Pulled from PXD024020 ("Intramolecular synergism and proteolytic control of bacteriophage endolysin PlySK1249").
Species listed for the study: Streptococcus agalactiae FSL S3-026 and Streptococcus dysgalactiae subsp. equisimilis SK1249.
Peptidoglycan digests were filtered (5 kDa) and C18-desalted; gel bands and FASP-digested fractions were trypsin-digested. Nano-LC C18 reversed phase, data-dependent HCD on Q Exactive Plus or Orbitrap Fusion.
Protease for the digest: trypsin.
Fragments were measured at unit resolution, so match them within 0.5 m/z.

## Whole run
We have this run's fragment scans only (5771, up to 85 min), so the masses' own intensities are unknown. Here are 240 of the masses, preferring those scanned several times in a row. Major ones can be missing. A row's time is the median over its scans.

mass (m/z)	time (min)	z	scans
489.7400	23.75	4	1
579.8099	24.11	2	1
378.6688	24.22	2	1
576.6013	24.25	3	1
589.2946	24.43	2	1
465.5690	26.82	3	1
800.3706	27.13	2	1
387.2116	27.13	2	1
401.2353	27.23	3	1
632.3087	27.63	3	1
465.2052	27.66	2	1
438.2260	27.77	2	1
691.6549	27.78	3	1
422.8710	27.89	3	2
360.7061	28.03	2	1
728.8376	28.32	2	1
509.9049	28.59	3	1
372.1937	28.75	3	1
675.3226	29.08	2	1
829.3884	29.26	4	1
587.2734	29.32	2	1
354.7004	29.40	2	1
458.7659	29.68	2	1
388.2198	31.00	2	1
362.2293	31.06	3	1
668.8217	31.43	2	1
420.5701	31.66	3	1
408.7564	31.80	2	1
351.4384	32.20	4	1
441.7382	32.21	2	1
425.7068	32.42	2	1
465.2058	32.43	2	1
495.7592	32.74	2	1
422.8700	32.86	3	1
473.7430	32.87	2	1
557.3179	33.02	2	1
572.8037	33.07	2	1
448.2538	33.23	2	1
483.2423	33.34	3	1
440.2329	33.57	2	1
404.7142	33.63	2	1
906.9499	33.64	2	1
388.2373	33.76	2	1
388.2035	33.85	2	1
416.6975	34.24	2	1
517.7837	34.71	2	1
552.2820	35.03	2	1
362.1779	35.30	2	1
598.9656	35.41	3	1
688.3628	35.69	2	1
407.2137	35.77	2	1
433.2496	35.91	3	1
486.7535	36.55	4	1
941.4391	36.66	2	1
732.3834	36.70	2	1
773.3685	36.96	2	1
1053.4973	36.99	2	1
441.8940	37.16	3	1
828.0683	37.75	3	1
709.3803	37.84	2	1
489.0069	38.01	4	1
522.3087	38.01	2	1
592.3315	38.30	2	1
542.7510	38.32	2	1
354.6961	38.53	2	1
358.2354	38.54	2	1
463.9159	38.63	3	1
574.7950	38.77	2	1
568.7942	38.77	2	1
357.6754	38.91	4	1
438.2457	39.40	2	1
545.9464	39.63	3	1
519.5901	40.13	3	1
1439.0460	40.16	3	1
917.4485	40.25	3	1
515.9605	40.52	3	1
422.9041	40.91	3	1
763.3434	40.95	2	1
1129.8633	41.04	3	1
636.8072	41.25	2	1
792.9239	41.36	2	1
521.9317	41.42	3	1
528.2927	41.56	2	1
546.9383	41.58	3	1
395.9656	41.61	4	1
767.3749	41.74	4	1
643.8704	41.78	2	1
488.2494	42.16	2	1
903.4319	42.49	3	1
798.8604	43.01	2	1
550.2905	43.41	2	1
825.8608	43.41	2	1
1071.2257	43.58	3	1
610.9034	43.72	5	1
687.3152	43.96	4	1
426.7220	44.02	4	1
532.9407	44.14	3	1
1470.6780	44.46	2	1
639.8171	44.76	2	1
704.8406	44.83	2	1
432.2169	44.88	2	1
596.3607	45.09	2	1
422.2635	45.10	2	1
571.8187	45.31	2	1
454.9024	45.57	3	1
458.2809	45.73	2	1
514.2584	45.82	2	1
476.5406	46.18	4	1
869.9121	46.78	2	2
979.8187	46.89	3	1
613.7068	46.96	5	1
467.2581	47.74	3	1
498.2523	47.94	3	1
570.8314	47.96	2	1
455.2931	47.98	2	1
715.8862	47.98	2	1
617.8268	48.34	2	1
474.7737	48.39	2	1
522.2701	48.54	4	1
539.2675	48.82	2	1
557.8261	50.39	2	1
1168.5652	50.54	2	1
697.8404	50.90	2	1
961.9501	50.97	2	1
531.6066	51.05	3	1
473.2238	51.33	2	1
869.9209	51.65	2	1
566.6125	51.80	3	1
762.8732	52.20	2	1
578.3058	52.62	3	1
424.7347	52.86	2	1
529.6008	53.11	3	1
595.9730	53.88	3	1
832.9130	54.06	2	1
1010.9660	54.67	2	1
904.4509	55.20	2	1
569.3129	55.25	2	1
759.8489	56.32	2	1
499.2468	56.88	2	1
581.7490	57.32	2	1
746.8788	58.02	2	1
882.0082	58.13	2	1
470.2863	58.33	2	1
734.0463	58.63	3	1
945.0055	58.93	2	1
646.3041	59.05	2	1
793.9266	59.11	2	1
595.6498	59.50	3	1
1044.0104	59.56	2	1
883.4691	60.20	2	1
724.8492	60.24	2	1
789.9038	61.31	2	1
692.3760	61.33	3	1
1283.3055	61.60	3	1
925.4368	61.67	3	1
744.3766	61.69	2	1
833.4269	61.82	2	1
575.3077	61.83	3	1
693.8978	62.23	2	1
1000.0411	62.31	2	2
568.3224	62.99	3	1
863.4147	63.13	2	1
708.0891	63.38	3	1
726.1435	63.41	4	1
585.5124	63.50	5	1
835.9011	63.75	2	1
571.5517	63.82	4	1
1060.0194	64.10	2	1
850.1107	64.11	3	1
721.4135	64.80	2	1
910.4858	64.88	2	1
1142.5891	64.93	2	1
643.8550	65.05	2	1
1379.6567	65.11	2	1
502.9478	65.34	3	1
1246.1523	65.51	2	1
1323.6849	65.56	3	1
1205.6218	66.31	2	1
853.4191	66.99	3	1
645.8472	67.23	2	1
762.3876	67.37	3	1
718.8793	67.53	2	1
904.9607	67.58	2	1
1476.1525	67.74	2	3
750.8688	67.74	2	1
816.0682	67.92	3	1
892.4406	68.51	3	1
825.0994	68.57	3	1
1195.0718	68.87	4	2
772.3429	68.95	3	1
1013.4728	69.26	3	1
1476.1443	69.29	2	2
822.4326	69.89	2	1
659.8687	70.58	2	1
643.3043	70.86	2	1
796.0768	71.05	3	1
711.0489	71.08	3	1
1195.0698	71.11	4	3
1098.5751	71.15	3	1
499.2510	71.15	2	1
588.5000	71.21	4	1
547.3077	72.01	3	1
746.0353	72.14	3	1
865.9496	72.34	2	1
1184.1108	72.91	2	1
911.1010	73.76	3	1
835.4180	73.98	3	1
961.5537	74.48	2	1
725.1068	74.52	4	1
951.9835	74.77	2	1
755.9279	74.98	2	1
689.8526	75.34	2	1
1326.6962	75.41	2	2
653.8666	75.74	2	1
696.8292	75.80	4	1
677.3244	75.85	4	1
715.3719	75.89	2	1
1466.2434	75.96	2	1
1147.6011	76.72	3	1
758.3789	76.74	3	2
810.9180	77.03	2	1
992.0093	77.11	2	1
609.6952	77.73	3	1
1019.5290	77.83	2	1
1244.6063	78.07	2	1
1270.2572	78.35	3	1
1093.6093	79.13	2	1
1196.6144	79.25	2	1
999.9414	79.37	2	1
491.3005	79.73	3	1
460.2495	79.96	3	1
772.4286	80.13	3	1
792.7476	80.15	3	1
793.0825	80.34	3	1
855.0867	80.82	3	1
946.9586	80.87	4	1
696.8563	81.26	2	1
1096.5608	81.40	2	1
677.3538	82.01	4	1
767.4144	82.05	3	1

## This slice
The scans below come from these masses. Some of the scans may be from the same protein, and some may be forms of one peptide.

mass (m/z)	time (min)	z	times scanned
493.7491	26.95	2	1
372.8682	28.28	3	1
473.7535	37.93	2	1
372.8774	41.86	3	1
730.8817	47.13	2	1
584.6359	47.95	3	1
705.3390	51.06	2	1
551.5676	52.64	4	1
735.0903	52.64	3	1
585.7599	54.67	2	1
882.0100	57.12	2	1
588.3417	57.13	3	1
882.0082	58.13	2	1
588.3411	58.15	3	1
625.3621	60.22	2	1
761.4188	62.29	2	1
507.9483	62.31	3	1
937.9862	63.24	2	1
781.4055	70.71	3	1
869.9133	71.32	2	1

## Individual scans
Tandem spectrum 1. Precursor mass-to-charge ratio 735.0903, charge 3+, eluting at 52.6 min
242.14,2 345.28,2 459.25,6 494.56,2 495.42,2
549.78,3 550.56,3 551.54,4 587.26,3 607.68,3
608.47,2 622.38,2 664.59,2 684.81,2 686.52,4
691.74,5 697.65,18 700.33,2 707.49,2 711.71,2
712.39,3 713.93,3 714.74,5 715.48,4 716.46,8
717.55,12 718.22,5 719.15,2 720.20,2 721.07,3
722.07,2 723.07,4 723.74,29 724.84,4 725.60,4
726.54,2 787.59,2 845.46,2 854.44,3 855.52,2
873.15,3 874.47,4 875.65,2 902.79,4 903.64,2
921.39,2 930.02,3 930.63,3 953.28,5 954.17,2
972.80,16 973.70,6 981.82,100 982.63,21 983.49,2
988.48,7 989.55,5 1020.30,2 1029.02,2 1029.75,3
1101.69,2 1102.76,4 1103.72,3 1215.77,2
Best match: LKGTNNFTIIINSTVKNPTK
ID confidence: very high, 99%
From: Lipoprotein (NCTC9828_00880, A0AB74H3S6)
Assignments:
- 242.14: b2
- 345.28: y3
- 459.25: y4
- 587.26: y5
- 664.59: y12^2
- 697.65: y19^3
- 787.59: y7
- 845.46: y15^2
- 873.15: b16^2
- 874.47: y8
- 875.65: y8 M+1
- 930.02: b17^2
- 972.80: y18-H2O^2
- 981.82: y18^2
- 988.48: y9
- 1029.02: b19^2
- 1101.69: y10
- 1102.76: b10
- 1103.72: b10 M+1
- 1215.77: b11

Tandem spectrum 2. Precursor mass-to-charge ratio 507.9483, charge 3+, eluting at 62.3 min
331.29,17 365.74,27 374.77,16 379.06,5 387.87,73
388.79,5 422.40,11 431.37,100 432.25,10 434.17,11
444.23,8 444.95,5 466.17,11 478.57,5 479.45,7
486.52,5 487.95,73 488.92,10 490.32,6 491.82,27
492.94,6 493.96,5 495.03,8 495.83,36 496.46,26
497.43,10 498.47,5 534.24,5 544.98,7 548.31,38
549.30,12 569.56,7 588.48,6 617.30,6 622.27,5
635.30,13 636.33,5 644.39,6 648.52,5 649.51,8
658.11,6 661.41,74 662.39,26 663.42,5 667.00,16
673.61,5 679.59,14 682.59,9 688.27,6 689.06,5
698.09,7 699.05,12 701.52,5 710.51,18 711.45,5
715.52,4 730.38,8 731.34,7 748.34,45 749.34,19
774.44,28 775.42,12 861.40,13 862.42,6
Best match: GTNNFTIIINSTVK
ID confidence: very high, 99%
From: Lipoprotein (NCTC9828_00880, A0AB74H3S6)
Assignments:
- 331.29: y6^2
- 365.74: b7-H2O^2
- 374.77: b7^2
- 387.87: y7^2
- 422.40: b8-H2O^2
- 431.37: b8^2
- 434.17: y4
- 444.23: y8^2
- 487.95: b9^2
- 534.24: b5
- 548.31: y5
- 549.30: y5 M+1
- 635.30: b6
- 636.33: b6 M+1
- 644.39: y6-NH3
- 661.41: y6
- 662.39: y6 M+1
- 682.59: y12^2
- 748.34: b7
- 749.34: b7 M+1
- 774.44: y7
- 775.42: y7 M+1
- 861.40: b8
- 862.42: b8 M+1

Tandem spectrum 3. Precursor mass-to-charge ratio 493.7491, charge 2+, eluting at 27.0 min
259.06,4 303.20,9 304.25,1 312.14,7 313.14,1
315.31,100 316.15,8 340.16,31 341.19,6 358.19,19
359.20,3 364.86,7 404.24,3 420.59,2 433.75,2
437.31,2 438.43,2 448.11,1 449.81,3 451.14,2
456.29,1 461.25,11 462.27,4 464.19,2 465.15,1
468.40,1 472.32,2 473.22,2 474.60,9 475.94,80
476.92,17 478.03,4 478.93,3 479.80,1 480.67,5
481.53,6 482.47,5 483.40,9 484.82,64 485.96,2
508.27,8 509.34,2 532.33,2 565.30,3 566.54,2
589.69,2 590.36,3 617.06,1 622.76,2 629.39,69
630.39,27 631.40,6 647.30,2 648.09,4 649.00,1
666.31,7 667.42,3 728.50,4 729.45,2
Best match: EEVPAGTQR
ID confidence: very high, 99%
From: Lipoprotein (NCTC9828_00880, A0AB74H3S6)
Assignments:
- 259.06: b2
- 303.20: y2
- 315.31: y6^2
- 340.16: b3-H2O
- 358.19: b3
- 359.20: b3 M+1
- 364.86: y7^2
- 404.24: y3
- 461.25: y4
- 462.27: y4 M+1
- 484.82: precursor-H2O^2
- 508.27: b5-H2O
- 509.34: b5-H2O M+1
- 565.30: b6-H2O
- 629.39: y6
- 630.39: y6 M+1
- 666.31: b7-H2O
- 667.42: b7-H2O M+1
- 728.50: y7
- 729.45: y7 M+1

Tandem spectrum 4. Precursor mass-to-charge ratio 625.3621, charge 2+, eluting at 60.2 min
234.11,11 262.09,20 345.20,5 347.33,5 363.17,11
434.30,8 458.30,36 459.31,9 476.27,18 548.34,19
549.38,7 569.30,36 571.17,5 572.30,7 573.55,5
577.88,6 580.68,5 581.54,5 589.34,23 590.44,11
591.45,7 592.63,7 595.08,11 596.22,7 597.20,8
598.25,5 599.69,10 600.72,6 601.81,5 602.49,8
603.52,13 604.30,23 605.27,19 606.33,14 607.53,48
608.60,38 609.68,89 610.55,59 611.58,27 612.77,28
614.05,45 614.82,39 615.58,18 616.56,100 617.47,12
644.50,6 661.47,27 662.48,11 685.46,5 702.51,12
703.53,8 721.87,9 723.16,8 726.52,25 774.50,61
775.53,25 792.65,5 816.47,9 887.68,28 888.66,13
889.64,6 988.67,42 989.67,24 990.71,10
Against scan 2, the neutral mass is about 272.11 Da lighter. The peaks in common include scan 2's y4, y5, y6 and y7. Moved by the same mass: scan 2's b5 to 262.09 (b2 here), b6 to 363.17 (b3 here), b7 to 476.27 (b4 here), b8 to 589.34 (b5 here).
Best match: NFTIIINSTVK
ID confidence: very high, 99%
From: Lipoprotein (NCTC9828_00880, A0AB74H3S6)
Assignments:
- 234.11: a2
- 262.09: b2
- 345.20: b3-H2O
- 347.33: y3
- 363.17: b3
- 434.30: y4
- 458.30: b4-H2O
- 476.27: b4
- 548.34: y5
- 549.38: y5 M+1
- 572.30: b5-NH3
- 589.34: b5
- 590.44: b5 M+1
- 616.56: precursor-H2O^2
- 661.47: y6
- 662.48: y6 M+1
- 685.46: b6-NH3
- 702.51: b6
- 774.50: y7
- 775.53: y7 M+1
- 816.47: b7
- 887.68: y8
- 888.66: y8 M+1
- 988.67: y9
- 989.67: y9 M+1

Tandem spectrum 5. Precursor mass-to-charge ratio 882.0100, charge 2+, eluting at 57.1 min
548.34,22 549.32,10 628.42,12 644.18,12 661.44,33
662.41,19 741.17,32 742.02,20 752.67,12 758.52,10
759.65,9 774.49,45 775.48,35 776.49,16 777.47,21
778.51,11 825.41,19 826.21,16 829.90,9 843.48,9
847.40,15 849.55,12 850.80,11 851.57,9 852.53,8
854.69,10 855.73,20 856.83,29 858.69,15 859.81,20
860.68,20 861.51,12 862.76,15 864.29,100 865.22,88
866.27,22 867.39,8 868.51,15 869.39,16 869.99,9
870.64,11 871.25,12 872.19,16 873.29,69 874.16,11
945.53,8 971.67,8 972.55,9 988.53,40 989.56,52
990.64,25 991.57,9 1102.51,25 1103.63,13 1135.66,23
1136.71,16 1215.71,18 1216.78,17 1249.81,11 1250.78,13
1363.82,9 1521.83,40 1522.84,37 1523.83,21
Against scan 2, the neutral mass is about 241.18 Da heavier. The peaks in common include scan 2's y5, y6 and y7. Moved by the same mass: that scan's b7 to 989.56 (b9 here), b8 to 1102.51 (b10 here).
Best match: LKGTNNFTIIINSTVK
ID confidence: very high, 99%
From: Lipoprotein (NCTC9828_00880, A0AB74H3S6)
Assignments:
- 548.34: y5
- 549.32: y5 M+1
- 628.42: b6
- 661.44: y6
- 662.41: y6 M+1
- 774.49: y7
- 873.29: precursor-H2O^2
- 972.55: b9-NH3
- 988.53: y9
- 989.56: b9
- 990.64: b9 M+1
- 1102.51: b10
- 1103.63: b10 M+1
- 1135.66: y10
- 1136.71: y10 M+1
- 1215.71: b11
- 1216.78: b11 M+1
- 1249.81: y11
- 1363.82: y12
- 1521.83: y14
- 1522.84: y14 M+1

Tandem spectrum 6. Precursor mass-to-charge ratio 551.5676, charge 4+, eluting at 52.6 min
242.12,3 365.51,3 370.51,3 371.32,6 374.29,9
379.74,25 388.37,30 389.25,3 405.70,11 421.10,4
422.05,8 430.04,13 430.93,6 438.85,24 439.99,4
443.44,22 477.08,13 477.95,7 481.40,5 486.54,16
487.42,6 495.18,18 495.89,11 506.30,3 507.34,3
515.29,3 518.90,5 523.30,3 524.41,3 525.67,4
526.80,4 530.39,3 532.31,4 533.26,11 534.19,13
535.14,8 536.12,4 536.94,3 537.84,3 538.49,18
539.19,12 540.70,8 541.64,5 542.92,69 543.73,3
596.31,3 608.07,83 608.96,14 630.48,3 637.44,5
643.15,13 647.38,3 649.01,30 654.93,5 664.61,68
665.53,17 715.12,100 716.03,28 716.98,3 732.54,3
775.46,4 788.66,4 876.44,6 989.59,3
Best match: LKGTNNFTIIINSTVKNPTK
ID confidence: high, 90%
From: Lipoprotein (NCTC9828_00880, A0AB74H3S6)
Assignments:
- 242.12: b2
- 388.37: b7^2
- 405.70: y11^3
- 438.85: b8^2
- 443.44: y12^3
- 477.08: y13^3
- 495.18: b9^2 or y9^2
- 608.07: y11^2
- 664.61: y12^2
- 715.12: y13^2
- 775.46: b7
- 788.66: y14^2
- 876.44: b8
- 989.59: b9

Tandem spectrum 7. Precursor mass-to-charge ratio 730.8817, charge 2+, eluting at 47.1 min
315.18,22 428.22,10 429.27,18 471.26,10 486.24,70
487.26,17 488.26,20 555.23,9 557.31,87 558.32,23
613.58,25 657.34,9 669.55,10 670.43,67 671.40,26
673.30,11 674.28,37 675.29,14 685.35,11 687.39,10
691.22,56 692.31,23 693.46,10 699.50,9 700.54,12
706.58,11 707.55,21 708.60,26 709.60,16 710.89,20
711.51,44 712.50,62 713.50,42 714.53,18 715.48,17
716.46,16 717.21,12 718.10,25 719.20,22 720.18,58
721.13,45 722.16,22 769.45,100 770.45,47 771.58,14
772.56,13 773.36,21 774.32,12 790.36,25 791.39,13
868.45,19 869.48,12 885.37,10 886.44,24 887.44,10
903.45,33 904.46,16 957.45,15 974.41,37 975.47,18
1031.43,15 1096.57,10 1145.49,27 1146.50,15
Best match: SFENNVVIAGNPAK with an M+1 precursor
ID confidence: very high, 98%
From: Acetyltransferase (AX245_04275, A0A853P477)
Assignments:
- 315.18: y3
- 429.27: y4
- 486.24: y5
- 487.26: y5 M+1
- 557.31: y6
- 558.32: y6 M+1
- 670.43: y7
- 671.40: y7 M+1
- 673.30: b6-H2O
- 674.28: b6-NH3
- 675.29: b6-NH3 M+1
- 691.22: b6
- 692.31: b6 M+1
- 769.45: y8
- 770.45: y8 M+1
- 773.36: b7-NH3
- 774.32: b7-NH3 M+1
- 790.36: b7
- 791.39: b7 M+1
- 868.45: y9
- 869.48: y9 M+1
- 885.37: b8-H2O
- 886.44: b8-NH3
- 887.44: b8-NH3 M+1
- 903.45: b8
- 904.46: b8 M+1
- 957.45: b9-NH3
- 974.41: b9
- 975.47: b9 M+1
- 1031.43: b10
- 1096.57: y11
- 1145.49: b11
- 1146.50: b11 M+1

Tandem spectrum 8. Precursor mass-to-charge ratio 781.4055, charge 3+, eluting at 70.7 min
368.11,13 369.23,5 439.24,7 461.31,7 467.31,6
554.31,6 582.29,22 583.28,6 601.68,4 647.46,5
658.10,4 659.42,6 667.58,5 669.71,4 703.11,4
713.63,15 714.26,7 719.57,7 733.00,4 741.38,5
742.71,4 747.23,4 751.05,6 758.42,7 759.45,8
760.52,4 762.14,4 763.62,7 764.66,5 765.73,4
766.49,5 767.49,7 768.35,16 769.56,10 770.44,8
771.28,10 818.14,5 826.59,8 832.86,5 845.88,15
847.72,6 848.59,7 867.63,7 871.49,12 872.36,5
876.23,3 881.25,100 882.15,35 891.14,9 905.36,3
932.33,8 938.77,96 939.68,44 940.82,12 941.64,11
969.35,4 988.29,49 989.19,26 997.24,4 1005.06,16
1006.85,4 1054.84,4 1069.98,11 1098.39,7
Best match: FGYVDPIIVNEDLTVIGGHQR
ID confidence: high, 90%
From: Methyltransferase (yhdJ, A0A7Z1AD92)
Assignments:
- 368.11: b3
- 467.31: b4
- 554.31: y5
- 582.29: b5
- 583.28: b5 M+1
- 713.63: y19^3
- 719.57: y13^2
- 766.49: y7
- 881.25: y16^2
- 905.36: b8
- 938.77: y17^2
- 988.29: y18^2
- 1069.98: y19^2

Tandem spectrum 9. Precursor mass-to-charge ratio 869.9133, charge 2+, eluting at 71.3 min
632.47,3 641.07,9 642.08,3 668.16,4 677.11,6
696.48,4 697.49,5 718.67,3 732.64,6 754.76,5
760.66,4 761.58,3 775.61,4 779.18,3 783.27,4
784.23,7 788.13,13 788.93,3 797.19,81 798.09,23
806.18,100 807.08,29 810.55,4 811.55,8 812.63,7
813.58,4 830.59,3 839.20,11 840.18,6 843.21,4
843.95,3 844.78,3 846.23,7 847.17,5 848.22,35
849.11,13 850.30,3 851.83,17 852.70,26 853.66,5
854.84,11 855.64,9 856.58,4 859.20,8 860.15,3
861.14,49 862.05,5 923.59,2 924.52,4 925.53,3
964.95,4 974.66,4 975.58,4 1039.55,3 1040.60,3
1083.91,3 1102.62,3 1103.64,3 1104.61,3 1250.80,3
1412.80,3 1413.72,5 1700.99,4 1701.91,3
Best match: no confident match

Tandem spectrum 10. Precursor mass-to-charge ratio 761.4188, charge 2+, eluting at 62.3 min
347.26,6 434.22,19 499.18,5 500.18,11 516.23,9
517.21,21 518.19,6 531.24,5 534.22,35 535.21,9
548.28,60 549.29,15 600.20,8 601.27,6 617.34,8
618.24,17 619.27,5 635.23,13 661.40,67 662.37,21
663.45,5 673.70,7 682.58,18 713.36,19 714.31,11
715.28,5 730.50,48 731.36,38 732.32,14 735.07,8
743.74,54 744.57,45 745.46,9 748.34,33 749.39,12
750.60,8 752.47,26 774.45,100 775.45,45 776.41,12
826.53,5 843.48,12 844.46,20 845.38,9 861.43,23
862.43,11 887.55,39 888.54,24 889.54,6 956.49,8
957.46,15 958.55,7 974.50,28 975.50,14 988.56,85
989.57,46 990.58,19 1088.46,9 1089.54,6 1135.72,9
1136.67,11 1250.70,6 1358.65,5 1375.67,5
Same neutral mass as scan 2, at another charge and at about the same time. Recurring here: scan 2's b6, b7, b8, y4, y5, y6, y7 and y12^2.
Best match: GTNNFTIIINSTVK
ID confidence: very high, 99%
From: Lipoprotein (NCTC9828_00880, A0AB74H3S6)
Assignments:
- 347.26: y3
- 434.22: y4
- 516.23: b5-H2O
- 517.21: b5-NH3
- 518.19: b5-NH3 M+1
- 531.24: y5-NH3
- 534.22: b5
- 535.21: b5 M+1
- 548.28: y5
- 549.29: y5 M+1
- 617.34: b6-H2O
- 618.24: b6-NH3
- 619.27: b6-NH3 M+1
- 635.23: b6
- 661.40: y6
- 662.37: y6 M+1
- 682.58: y12^2
- 748.34: b7
- 749.39: b7 M+1
- 752.47: precursor-H2O^2
- 774.45: y7
- 775.45: y7 M+1
- 843.48: b8-H2O
- 844.46: b8-NH3
- 845.38: b8-NH3 M+1
- 861.43: b8
- 862.43: b8 M+1
- 887.55: y8
- 888.54: y8 M+1
- 956.49: b9-H2O
- 957.46: b9-NH3
- 958.55: b9-NH3 M+1
- 974.50: b9
- 975.50: b9 M+1
- 988.56: y9
- 989.57: y9 M+1
- 1088.46: b10
- 1089.54: b10 M+1
- 1135.72: y10
- 1358.65: b13-NH3
- 1375.67: b13

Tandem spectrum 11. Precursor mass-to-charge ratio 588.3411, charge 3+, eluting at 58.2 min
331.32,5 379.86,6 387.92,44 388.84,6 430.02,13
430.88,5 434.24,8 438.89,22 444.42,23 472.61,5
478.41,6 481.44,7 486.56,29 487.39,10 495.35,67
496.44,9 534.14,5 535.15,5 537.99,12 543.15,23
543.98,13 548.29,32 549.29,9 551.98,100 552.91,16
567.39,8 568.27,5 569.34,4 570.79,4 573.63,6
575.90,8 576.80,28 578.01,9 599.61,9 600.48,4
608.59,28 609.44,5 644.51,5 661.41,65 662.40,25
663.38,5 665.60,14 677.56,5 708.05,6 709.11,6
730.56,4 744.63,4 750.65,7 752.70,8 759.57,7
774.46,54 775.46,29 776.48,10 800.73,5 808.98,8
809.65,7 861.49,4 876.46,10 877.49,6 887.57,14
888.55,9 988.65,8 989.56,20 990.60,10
Same neutral mass as scan 5, at another charge. Shared peaks include scan 5's b9, y5, y6, y7 and y9.
Best match: LKGTNNFTIIINSTVK
ID confidence: very high, 99%
From: Lipoprotein (NCTC9828_00880, A0AB74H3S6)
Assignments:
- 387.92: y7^2
- 434.24: y4
- 438.89: b8^2
- 444.42: y8^2
- 548.29: y5
- 549.29: y5 M+1
- 551.98: b10^2
- 599.61: b11-H2O^2
- 608.59: b11^2
- 661.41: y6
- 662.40: y6 M+1
- 665.60: b12^2
- 759.57: b14^2
- 774.46: y7
- 808.98: b15^2
- 876.46: b8
- 877.49: b8 M+1
- 887.57: y8
- 888.55: y8 M+1
- 988.65: y9
- 989.56: b9
- 990.60: b9 M+1

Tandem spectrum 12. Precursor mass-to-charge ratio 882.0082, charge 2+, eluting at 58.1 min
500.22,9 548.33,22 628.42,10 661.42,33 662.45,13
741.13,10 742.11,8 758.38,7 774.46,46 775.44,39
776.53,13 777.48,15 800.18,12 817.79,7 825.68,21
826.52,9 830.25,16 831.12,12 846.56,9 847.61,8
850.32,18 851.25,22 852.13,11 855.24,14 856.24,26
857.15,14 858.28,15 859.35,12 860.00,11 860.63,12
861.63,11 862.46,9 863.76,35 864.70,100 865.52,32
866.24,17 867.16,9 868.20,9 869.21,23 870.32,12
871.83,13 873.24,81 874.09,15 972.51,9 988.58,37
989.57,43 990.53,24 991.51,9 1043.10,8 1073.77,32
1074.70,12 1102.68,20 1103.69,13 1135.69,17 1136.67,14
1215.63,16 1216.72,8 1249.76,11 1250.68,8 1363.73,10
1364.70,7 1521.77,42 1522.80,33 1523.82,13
Same neutral mass as scan 11, at another charge and at about the same time. Shared peaks include that scan's b9, y5, y6, y7 and y9.
Best match: LKGTNNFTIIINSTVK
ID confidence: very high, 99%
From: Lipoprotein (NCTC9828_00880, A0AB74H3S6)
Assignments:
- 548.33: y5
- 628.42: b6
- 661.42: y6
- 662.45: y6 M+1
- 758.38: b7-NH3
- 774.46: y7
- 825.68: y15^2
- 873.24: precursor-H2O^2
- 972.51: b9-NH3
- 988.58: y9
- 989.57: b9
- 990.53: b9 M+1
- 1102.68: b10
- 1103.69: b10 M+1
- 1135.69: y10
- 1136.67: y10 M+1
- 1215.63: b11
- 1216.72: b11 M+1
- 1249.76: y11
- 1250.68: y11 M+1
- 1363.73: y12
- 1364.70: y12 M+1
- 1521.77: y14
- 1522.80: y14 M+1

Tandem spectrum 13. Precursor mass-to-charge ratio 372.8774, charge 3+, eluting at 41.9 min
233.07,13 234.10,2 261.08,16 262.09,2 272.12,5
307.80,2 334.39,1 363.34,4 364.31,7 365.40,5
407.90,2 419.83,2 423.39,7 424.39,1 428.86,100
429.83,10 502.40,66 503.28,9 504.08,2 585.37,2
Best match: IFELGREPR
ID confidence: very high, 99%
From: Lipoprotein (NCTC9828_00880, A0AB74H3S6)
Assignments:
- 233.07: a2
- 261.08: b2
- 272.12: y2
- 307.80: y5^2
- 364.31: y6^2
- 423.39: b7^2
- 428.86: y7^2
- 502.40: y8^2

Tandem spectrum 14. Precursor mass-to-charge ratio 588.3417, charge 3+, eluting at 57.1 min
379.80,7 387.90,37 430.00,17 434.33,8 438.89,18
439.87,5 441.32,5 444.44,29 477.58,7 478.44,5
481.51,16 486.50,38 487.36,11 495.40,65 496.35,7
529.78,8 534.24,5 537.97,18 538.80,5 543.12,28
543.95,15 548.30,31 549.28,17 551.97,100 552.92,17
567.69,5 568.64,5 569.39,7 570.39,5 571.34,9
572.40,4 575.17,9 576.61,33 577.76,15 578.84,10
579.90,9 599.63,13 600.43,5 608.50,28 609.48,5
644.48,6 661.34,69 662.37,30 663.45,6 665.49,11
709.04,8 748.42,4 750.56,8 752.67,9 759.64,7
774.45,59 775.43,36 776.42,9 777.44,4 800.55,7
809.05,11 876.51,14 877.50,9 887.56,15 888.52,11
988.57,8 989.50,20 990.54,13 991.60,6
The same neutral mass as scan 12, in a different charge state. Recurring here: that scan's b9, y5, y6, y7 and y9.
Best match: LKGTNNFTIIINSTVK
ID confidence: very high, 99%
From: Lipoprotein (NCTC9828_00880, A0AB74H3S6)
Assignments:
- 387.90: y7^2
- 434.33: y4
- 438.89: b8^2
- 444.44: y8^2
- 548.30: y5
- 551.97: b10^2
- 608.50: b11^2
- 661.34: y6
- 662.37: y6 M+1
- 665.49: b12^2
- 709.04: b13^2
- 750.56: b14-H2O^2
- 759.64: b14^2
- 774.45: y7
- 809.05: b15^2
- 876.51: b8
- 877.50: b8 M+1
- 887.56: y8
- 988.57: y9
- 989.50: b9
- 990.54: b9 M+1

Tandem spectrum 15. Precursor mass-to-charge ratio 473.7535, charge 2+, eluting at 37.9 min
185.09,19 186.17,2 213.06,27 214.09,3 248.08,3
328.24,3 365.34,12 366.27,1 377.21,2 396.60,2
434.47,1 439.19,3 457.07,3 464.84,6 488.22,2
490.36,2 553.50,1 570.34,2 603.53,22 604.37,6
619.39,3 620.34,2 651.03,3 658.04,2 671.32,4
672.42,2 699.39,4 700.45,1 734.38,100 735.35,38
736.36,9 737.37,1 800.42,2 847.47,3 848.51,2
Best match: VIDELETK
ID confidence: high, 90%
From: Lipoprotein (NCTC9828_00880, A0AB74H3S6)
Assignments:
- 185.09: a2
- 213.06: b2
- 248.08: y2
- 328.24: b3
- 377.21: y3
- 439.19: b4-H2O
- 464.84: precursor-H2O^2
- 570.34: b5
- 619.39: y5
- 620.34: y5 M+1
- 671.32: a6
- 699.39: b6
- 700.45: b6 M+1
- 734.38: y6
- 735.35: y6 M+1
- 800.42: b7
- 847.47: y7
- 848.51: y7 M+1

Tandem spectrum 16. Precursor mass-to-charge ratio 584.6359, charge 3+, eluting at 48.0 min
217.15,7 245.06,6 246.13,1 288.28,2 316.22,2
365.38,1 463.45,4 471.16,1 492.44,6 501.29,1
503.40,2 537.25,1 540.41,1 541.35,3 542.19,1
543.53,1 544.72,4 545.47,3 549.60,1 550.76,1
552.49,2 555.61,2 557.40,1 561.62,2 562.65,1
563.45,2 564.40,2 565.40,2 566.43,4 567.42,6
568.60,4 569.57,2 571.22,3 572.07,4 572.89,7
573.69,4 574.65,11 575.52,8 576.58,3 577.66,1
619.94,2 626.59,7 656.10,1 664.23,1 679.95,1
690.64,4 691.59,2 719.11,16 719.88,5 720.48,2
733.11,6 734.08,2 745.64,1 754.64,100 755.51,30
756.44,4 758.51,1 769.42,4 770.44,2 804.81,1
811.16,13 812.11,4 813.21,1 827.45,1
Best match: MLAGQYYRPSAPELR
ID confidence: very high, 99%
From: Acetyltransferase (AX245_04275, A0A853P477)
Assignments:
- 217.15: a2
- 245.06: b2
- 316.22: b3
- 463.45: y8^2
- 492.44: b8^2
- 544.72: y9^2
- 567.42: y5-H2O
- 626.59: y10^2
- 690.64: y11^2
- 719.11: y12^2
- 733.11: b13^2
- 754.64: y13^2
- 769.42: y7
- 770.44: y7 M+1
- 811.16: y14^2

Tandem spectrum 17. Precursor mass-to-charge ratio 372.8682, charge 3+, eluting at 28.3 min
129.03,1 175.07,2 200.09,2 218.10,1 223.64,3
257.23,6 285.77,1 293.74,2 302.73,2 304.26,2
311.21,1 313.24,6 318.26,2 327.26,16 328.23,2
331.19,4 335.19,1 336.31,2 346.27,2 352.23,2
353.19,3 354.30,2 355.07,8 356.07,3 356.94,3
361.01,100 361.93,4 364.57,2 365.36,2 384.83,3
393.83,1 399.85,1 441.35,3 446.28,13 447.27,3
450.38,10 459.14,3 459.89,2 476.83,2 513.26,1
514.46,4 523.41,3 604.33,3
Best match: QAGQKISEQK
ID confidence: low, 55%
From: N-acetylmuramoyl-L-alanine amidase (AX245_03440, A0A853P536), if the peptide is right
Assignments:
- 200.09: b2
- 302.73: y5^2
- 450.38: y8-H2O^2
- 604.33: y5

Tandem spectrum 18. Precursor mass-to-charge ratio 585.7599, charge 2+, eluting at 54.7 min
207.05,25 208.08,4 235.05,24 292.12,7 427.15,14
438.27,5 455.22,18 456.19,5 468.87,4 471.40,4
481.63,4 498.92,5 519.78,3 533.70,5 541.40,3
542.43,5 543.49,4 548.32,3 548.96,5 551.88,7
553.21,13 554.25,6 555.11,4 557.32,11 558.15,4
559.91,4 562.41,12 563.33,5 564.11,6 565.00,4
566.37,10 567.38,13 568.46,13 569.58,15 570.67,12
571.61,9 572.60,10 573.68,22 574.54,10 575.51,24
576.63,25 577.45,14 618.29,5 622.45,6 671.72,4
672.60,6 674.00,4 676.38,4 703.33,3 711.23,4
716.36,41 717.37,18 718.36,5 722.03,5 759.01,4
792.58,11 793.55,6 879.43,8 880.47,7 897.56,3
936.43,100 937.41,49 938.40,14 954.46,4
Best match: SFGYYDFSGK
ID confidence: very high, 99%
From: Lipoprotein (NCTC9828_00880, A0AB74H3S6)
Assignments:
- 207.05: a2
- 235.05: b2
- 292.12: b3
- 427.15: a4
- 438.27: y4
- 455.22: b4
- 456.19: b4 M+1
- 468.87: y8^2
- 553.21: y5
- 554.25: y5 M+1
- 576.63: precursor-H2O^2
- 618.29: b5
- 716.36: y6
- 717.37: y6 M+1
- 879.43: y7
- 936.43: y8
- 937.41: y8 M+1

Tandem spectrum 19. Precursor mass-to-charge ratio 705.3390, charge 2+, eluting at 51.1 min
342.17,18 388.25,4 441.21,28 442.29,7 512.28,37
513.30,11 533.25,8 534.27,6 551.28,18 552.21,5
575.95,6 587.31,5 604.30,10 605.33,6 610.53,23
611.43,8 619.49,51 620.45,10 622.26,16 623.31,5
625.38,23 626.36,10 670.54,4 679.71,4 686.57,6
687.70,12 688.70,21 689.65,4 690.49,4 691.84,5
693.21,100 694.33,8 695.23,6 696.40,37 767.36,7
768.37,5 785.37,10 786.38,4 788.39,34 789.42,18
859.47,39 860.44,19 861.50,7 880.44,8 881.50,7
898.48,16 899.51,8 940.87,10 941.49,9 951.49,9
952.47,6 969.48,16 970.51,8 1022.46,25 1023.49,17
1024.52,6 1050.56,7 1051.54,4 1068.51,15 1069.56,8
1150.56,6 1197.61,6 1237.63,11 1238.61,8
Best match: unknown

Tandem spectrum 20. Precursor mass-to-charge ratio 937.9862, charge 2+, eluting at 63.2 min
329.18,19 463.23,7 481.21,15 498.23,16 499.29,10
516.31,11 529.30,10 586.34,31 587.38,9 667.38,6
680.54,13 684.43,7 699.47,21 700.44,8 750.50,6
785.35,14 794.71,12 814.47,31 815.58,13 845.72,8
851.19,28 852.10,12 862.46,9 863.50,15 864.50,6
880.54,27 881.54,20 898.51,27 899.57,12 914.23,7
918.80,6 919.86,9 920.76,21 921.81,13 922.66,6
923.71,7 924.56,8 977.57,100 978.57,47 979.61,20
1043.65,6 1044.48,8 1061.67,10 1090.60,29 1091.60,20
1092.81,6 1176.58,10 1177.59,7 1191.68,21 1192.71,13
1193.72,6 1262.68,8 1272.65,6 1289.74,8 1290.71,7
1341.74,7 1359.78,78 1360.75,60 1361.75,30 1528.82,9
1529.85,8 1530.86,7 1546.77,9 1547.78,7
Best match: SSLGGNPATIYDLGSIGPR
ID confidence: very high, 99%
From: cAMP factor (WA04_04370, A0A837L0G8)
Assignments:
- 329.18: y3
- 498.23: b6-H2O
- 516.31: b6
- 529.30: y5
- 586.34: y6
- 587.38: y6 M+1
- 667.38: b8-NH3
- 680.54: y13^2
- 684.43: b8
- 699.47: y7
- 700.44: y7 M+1
- 785.35: b9
- 794.71: y16^2
- 814.47: y8
- 815.58: y8 M+1
- 851.19: y17^2
- 880.54: b10-H2O
- 898.51: b10
- 899.57: b10 M+1
- 977.57: y9
- 978.57: y9 M+1
- 1043.65: b11-H2O
- 1044.48: b11-NH3
- 1061.67: b11
- 1090.60: y10
- 1091.60: y10 M+1
- 1176.58: b12
- 1177.59: b12 M+1
- 1191.68: y11
- 1192.71: y11 M+1
- 1262.68: y12
- 1272.65: b13-NH3
- 1289.74: b13
- 1290.71: b13 M+1
- 1341.74: y13-H2O
- 1359.78: y13
- 1360.75: y13 M+1
- 1528.82: b16-H2O
- 1529.85: b16-H2O M+1
- 1546.77: b16
- 1547.78: b16 M+1

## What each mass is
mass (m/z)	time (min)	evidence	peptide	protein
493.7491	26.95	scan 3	EEVPAGTQR	Lipoprotein (A0AB74H3S6)
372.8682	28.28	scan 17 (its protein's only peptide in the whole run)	QAGQKISEQK (uncertain)	N-acetylmuramoyl-L-alanine amidase (A0A853P536), if the peptide is right (rests on one peptide)
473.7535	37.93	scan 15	VIDELETK	Lipoprotein (A0AB74H3S6)
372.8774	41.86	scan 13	IFELGREPR	Lipoprotein (A0AB74H3S6)
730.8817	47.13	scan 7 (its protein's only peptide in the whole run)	SFENNVVIAGNPAK with an M+1 precursor	Acetyltransferase (A0A853P477) (rests on one peptide)
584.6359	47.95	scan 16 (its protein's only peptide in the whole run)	MLAGQYYRPSAPELR	Acetyltransferase (A0A853P477) (rests on one peptide)
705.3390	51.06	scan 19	no label	-
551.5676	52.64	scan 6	LKGTNNFTIIINSTVKNPTK	Lipoprotein (A0AB74H3S6)
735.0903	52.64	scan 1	LKGTNNFTIIINSTVKNPTK	Lipoprotein (A0AB74H3S6)
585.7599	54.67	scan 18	SFGYYDFSGK	Lipoprotein (A0AB74H3S6)
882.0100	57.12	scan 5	LKGTNNFTIIINSTVK	Lipoprotein (A0AB74H3S6)
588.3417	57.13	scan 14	LKGTNNFTIIINSTVK	Lipoprotein (A0AB74H3S6)
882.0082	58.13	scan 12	LKGTNNFTIIINSTVK	Lipoprotein (A0AB74H3S6)
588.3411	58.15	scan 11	LKGTNNFTIIINSTVK	Lipoprotein (A0AB74H3S6)
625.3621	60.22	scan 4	NFTIIINSTVK	Lipoprotein (A0AB74H3S6)
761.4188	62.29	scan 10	GTNNFTIIINSTVK	Lipoprotein (A0AB74H3S6)
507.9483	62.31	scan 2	GTNNFTIIINSTVK	Lipoprotein (A0AB74H3S6)
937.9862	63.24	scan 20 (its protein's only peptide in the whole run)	SSLGGNPATIYDLGSIGPR	cAMP factor (A0A837L0G8) (rests on one peptide)
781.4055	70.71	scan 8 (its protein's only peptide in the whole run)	FGYVDPIIVNEDLTVIGGHQR	yhdJ (rests on one peptide)
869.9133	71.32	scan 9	no label	-

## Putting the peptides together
- Scans 1, 2, 3, 4, 5, 6, 10, 11, 12, 13, 14, 15 and 18: 8 peptides of Lipoprotein (NCTC9828_00880, A0AB74H3S6). These scans cover residues 84-120 and 140-158 of its 160 residues.
- Scans 7 and 16: 2 peptides of Acetyltransferase (AX245_04275, A0A853P477). These scans cover residues 7-21 and 163-176 of its 201 residues.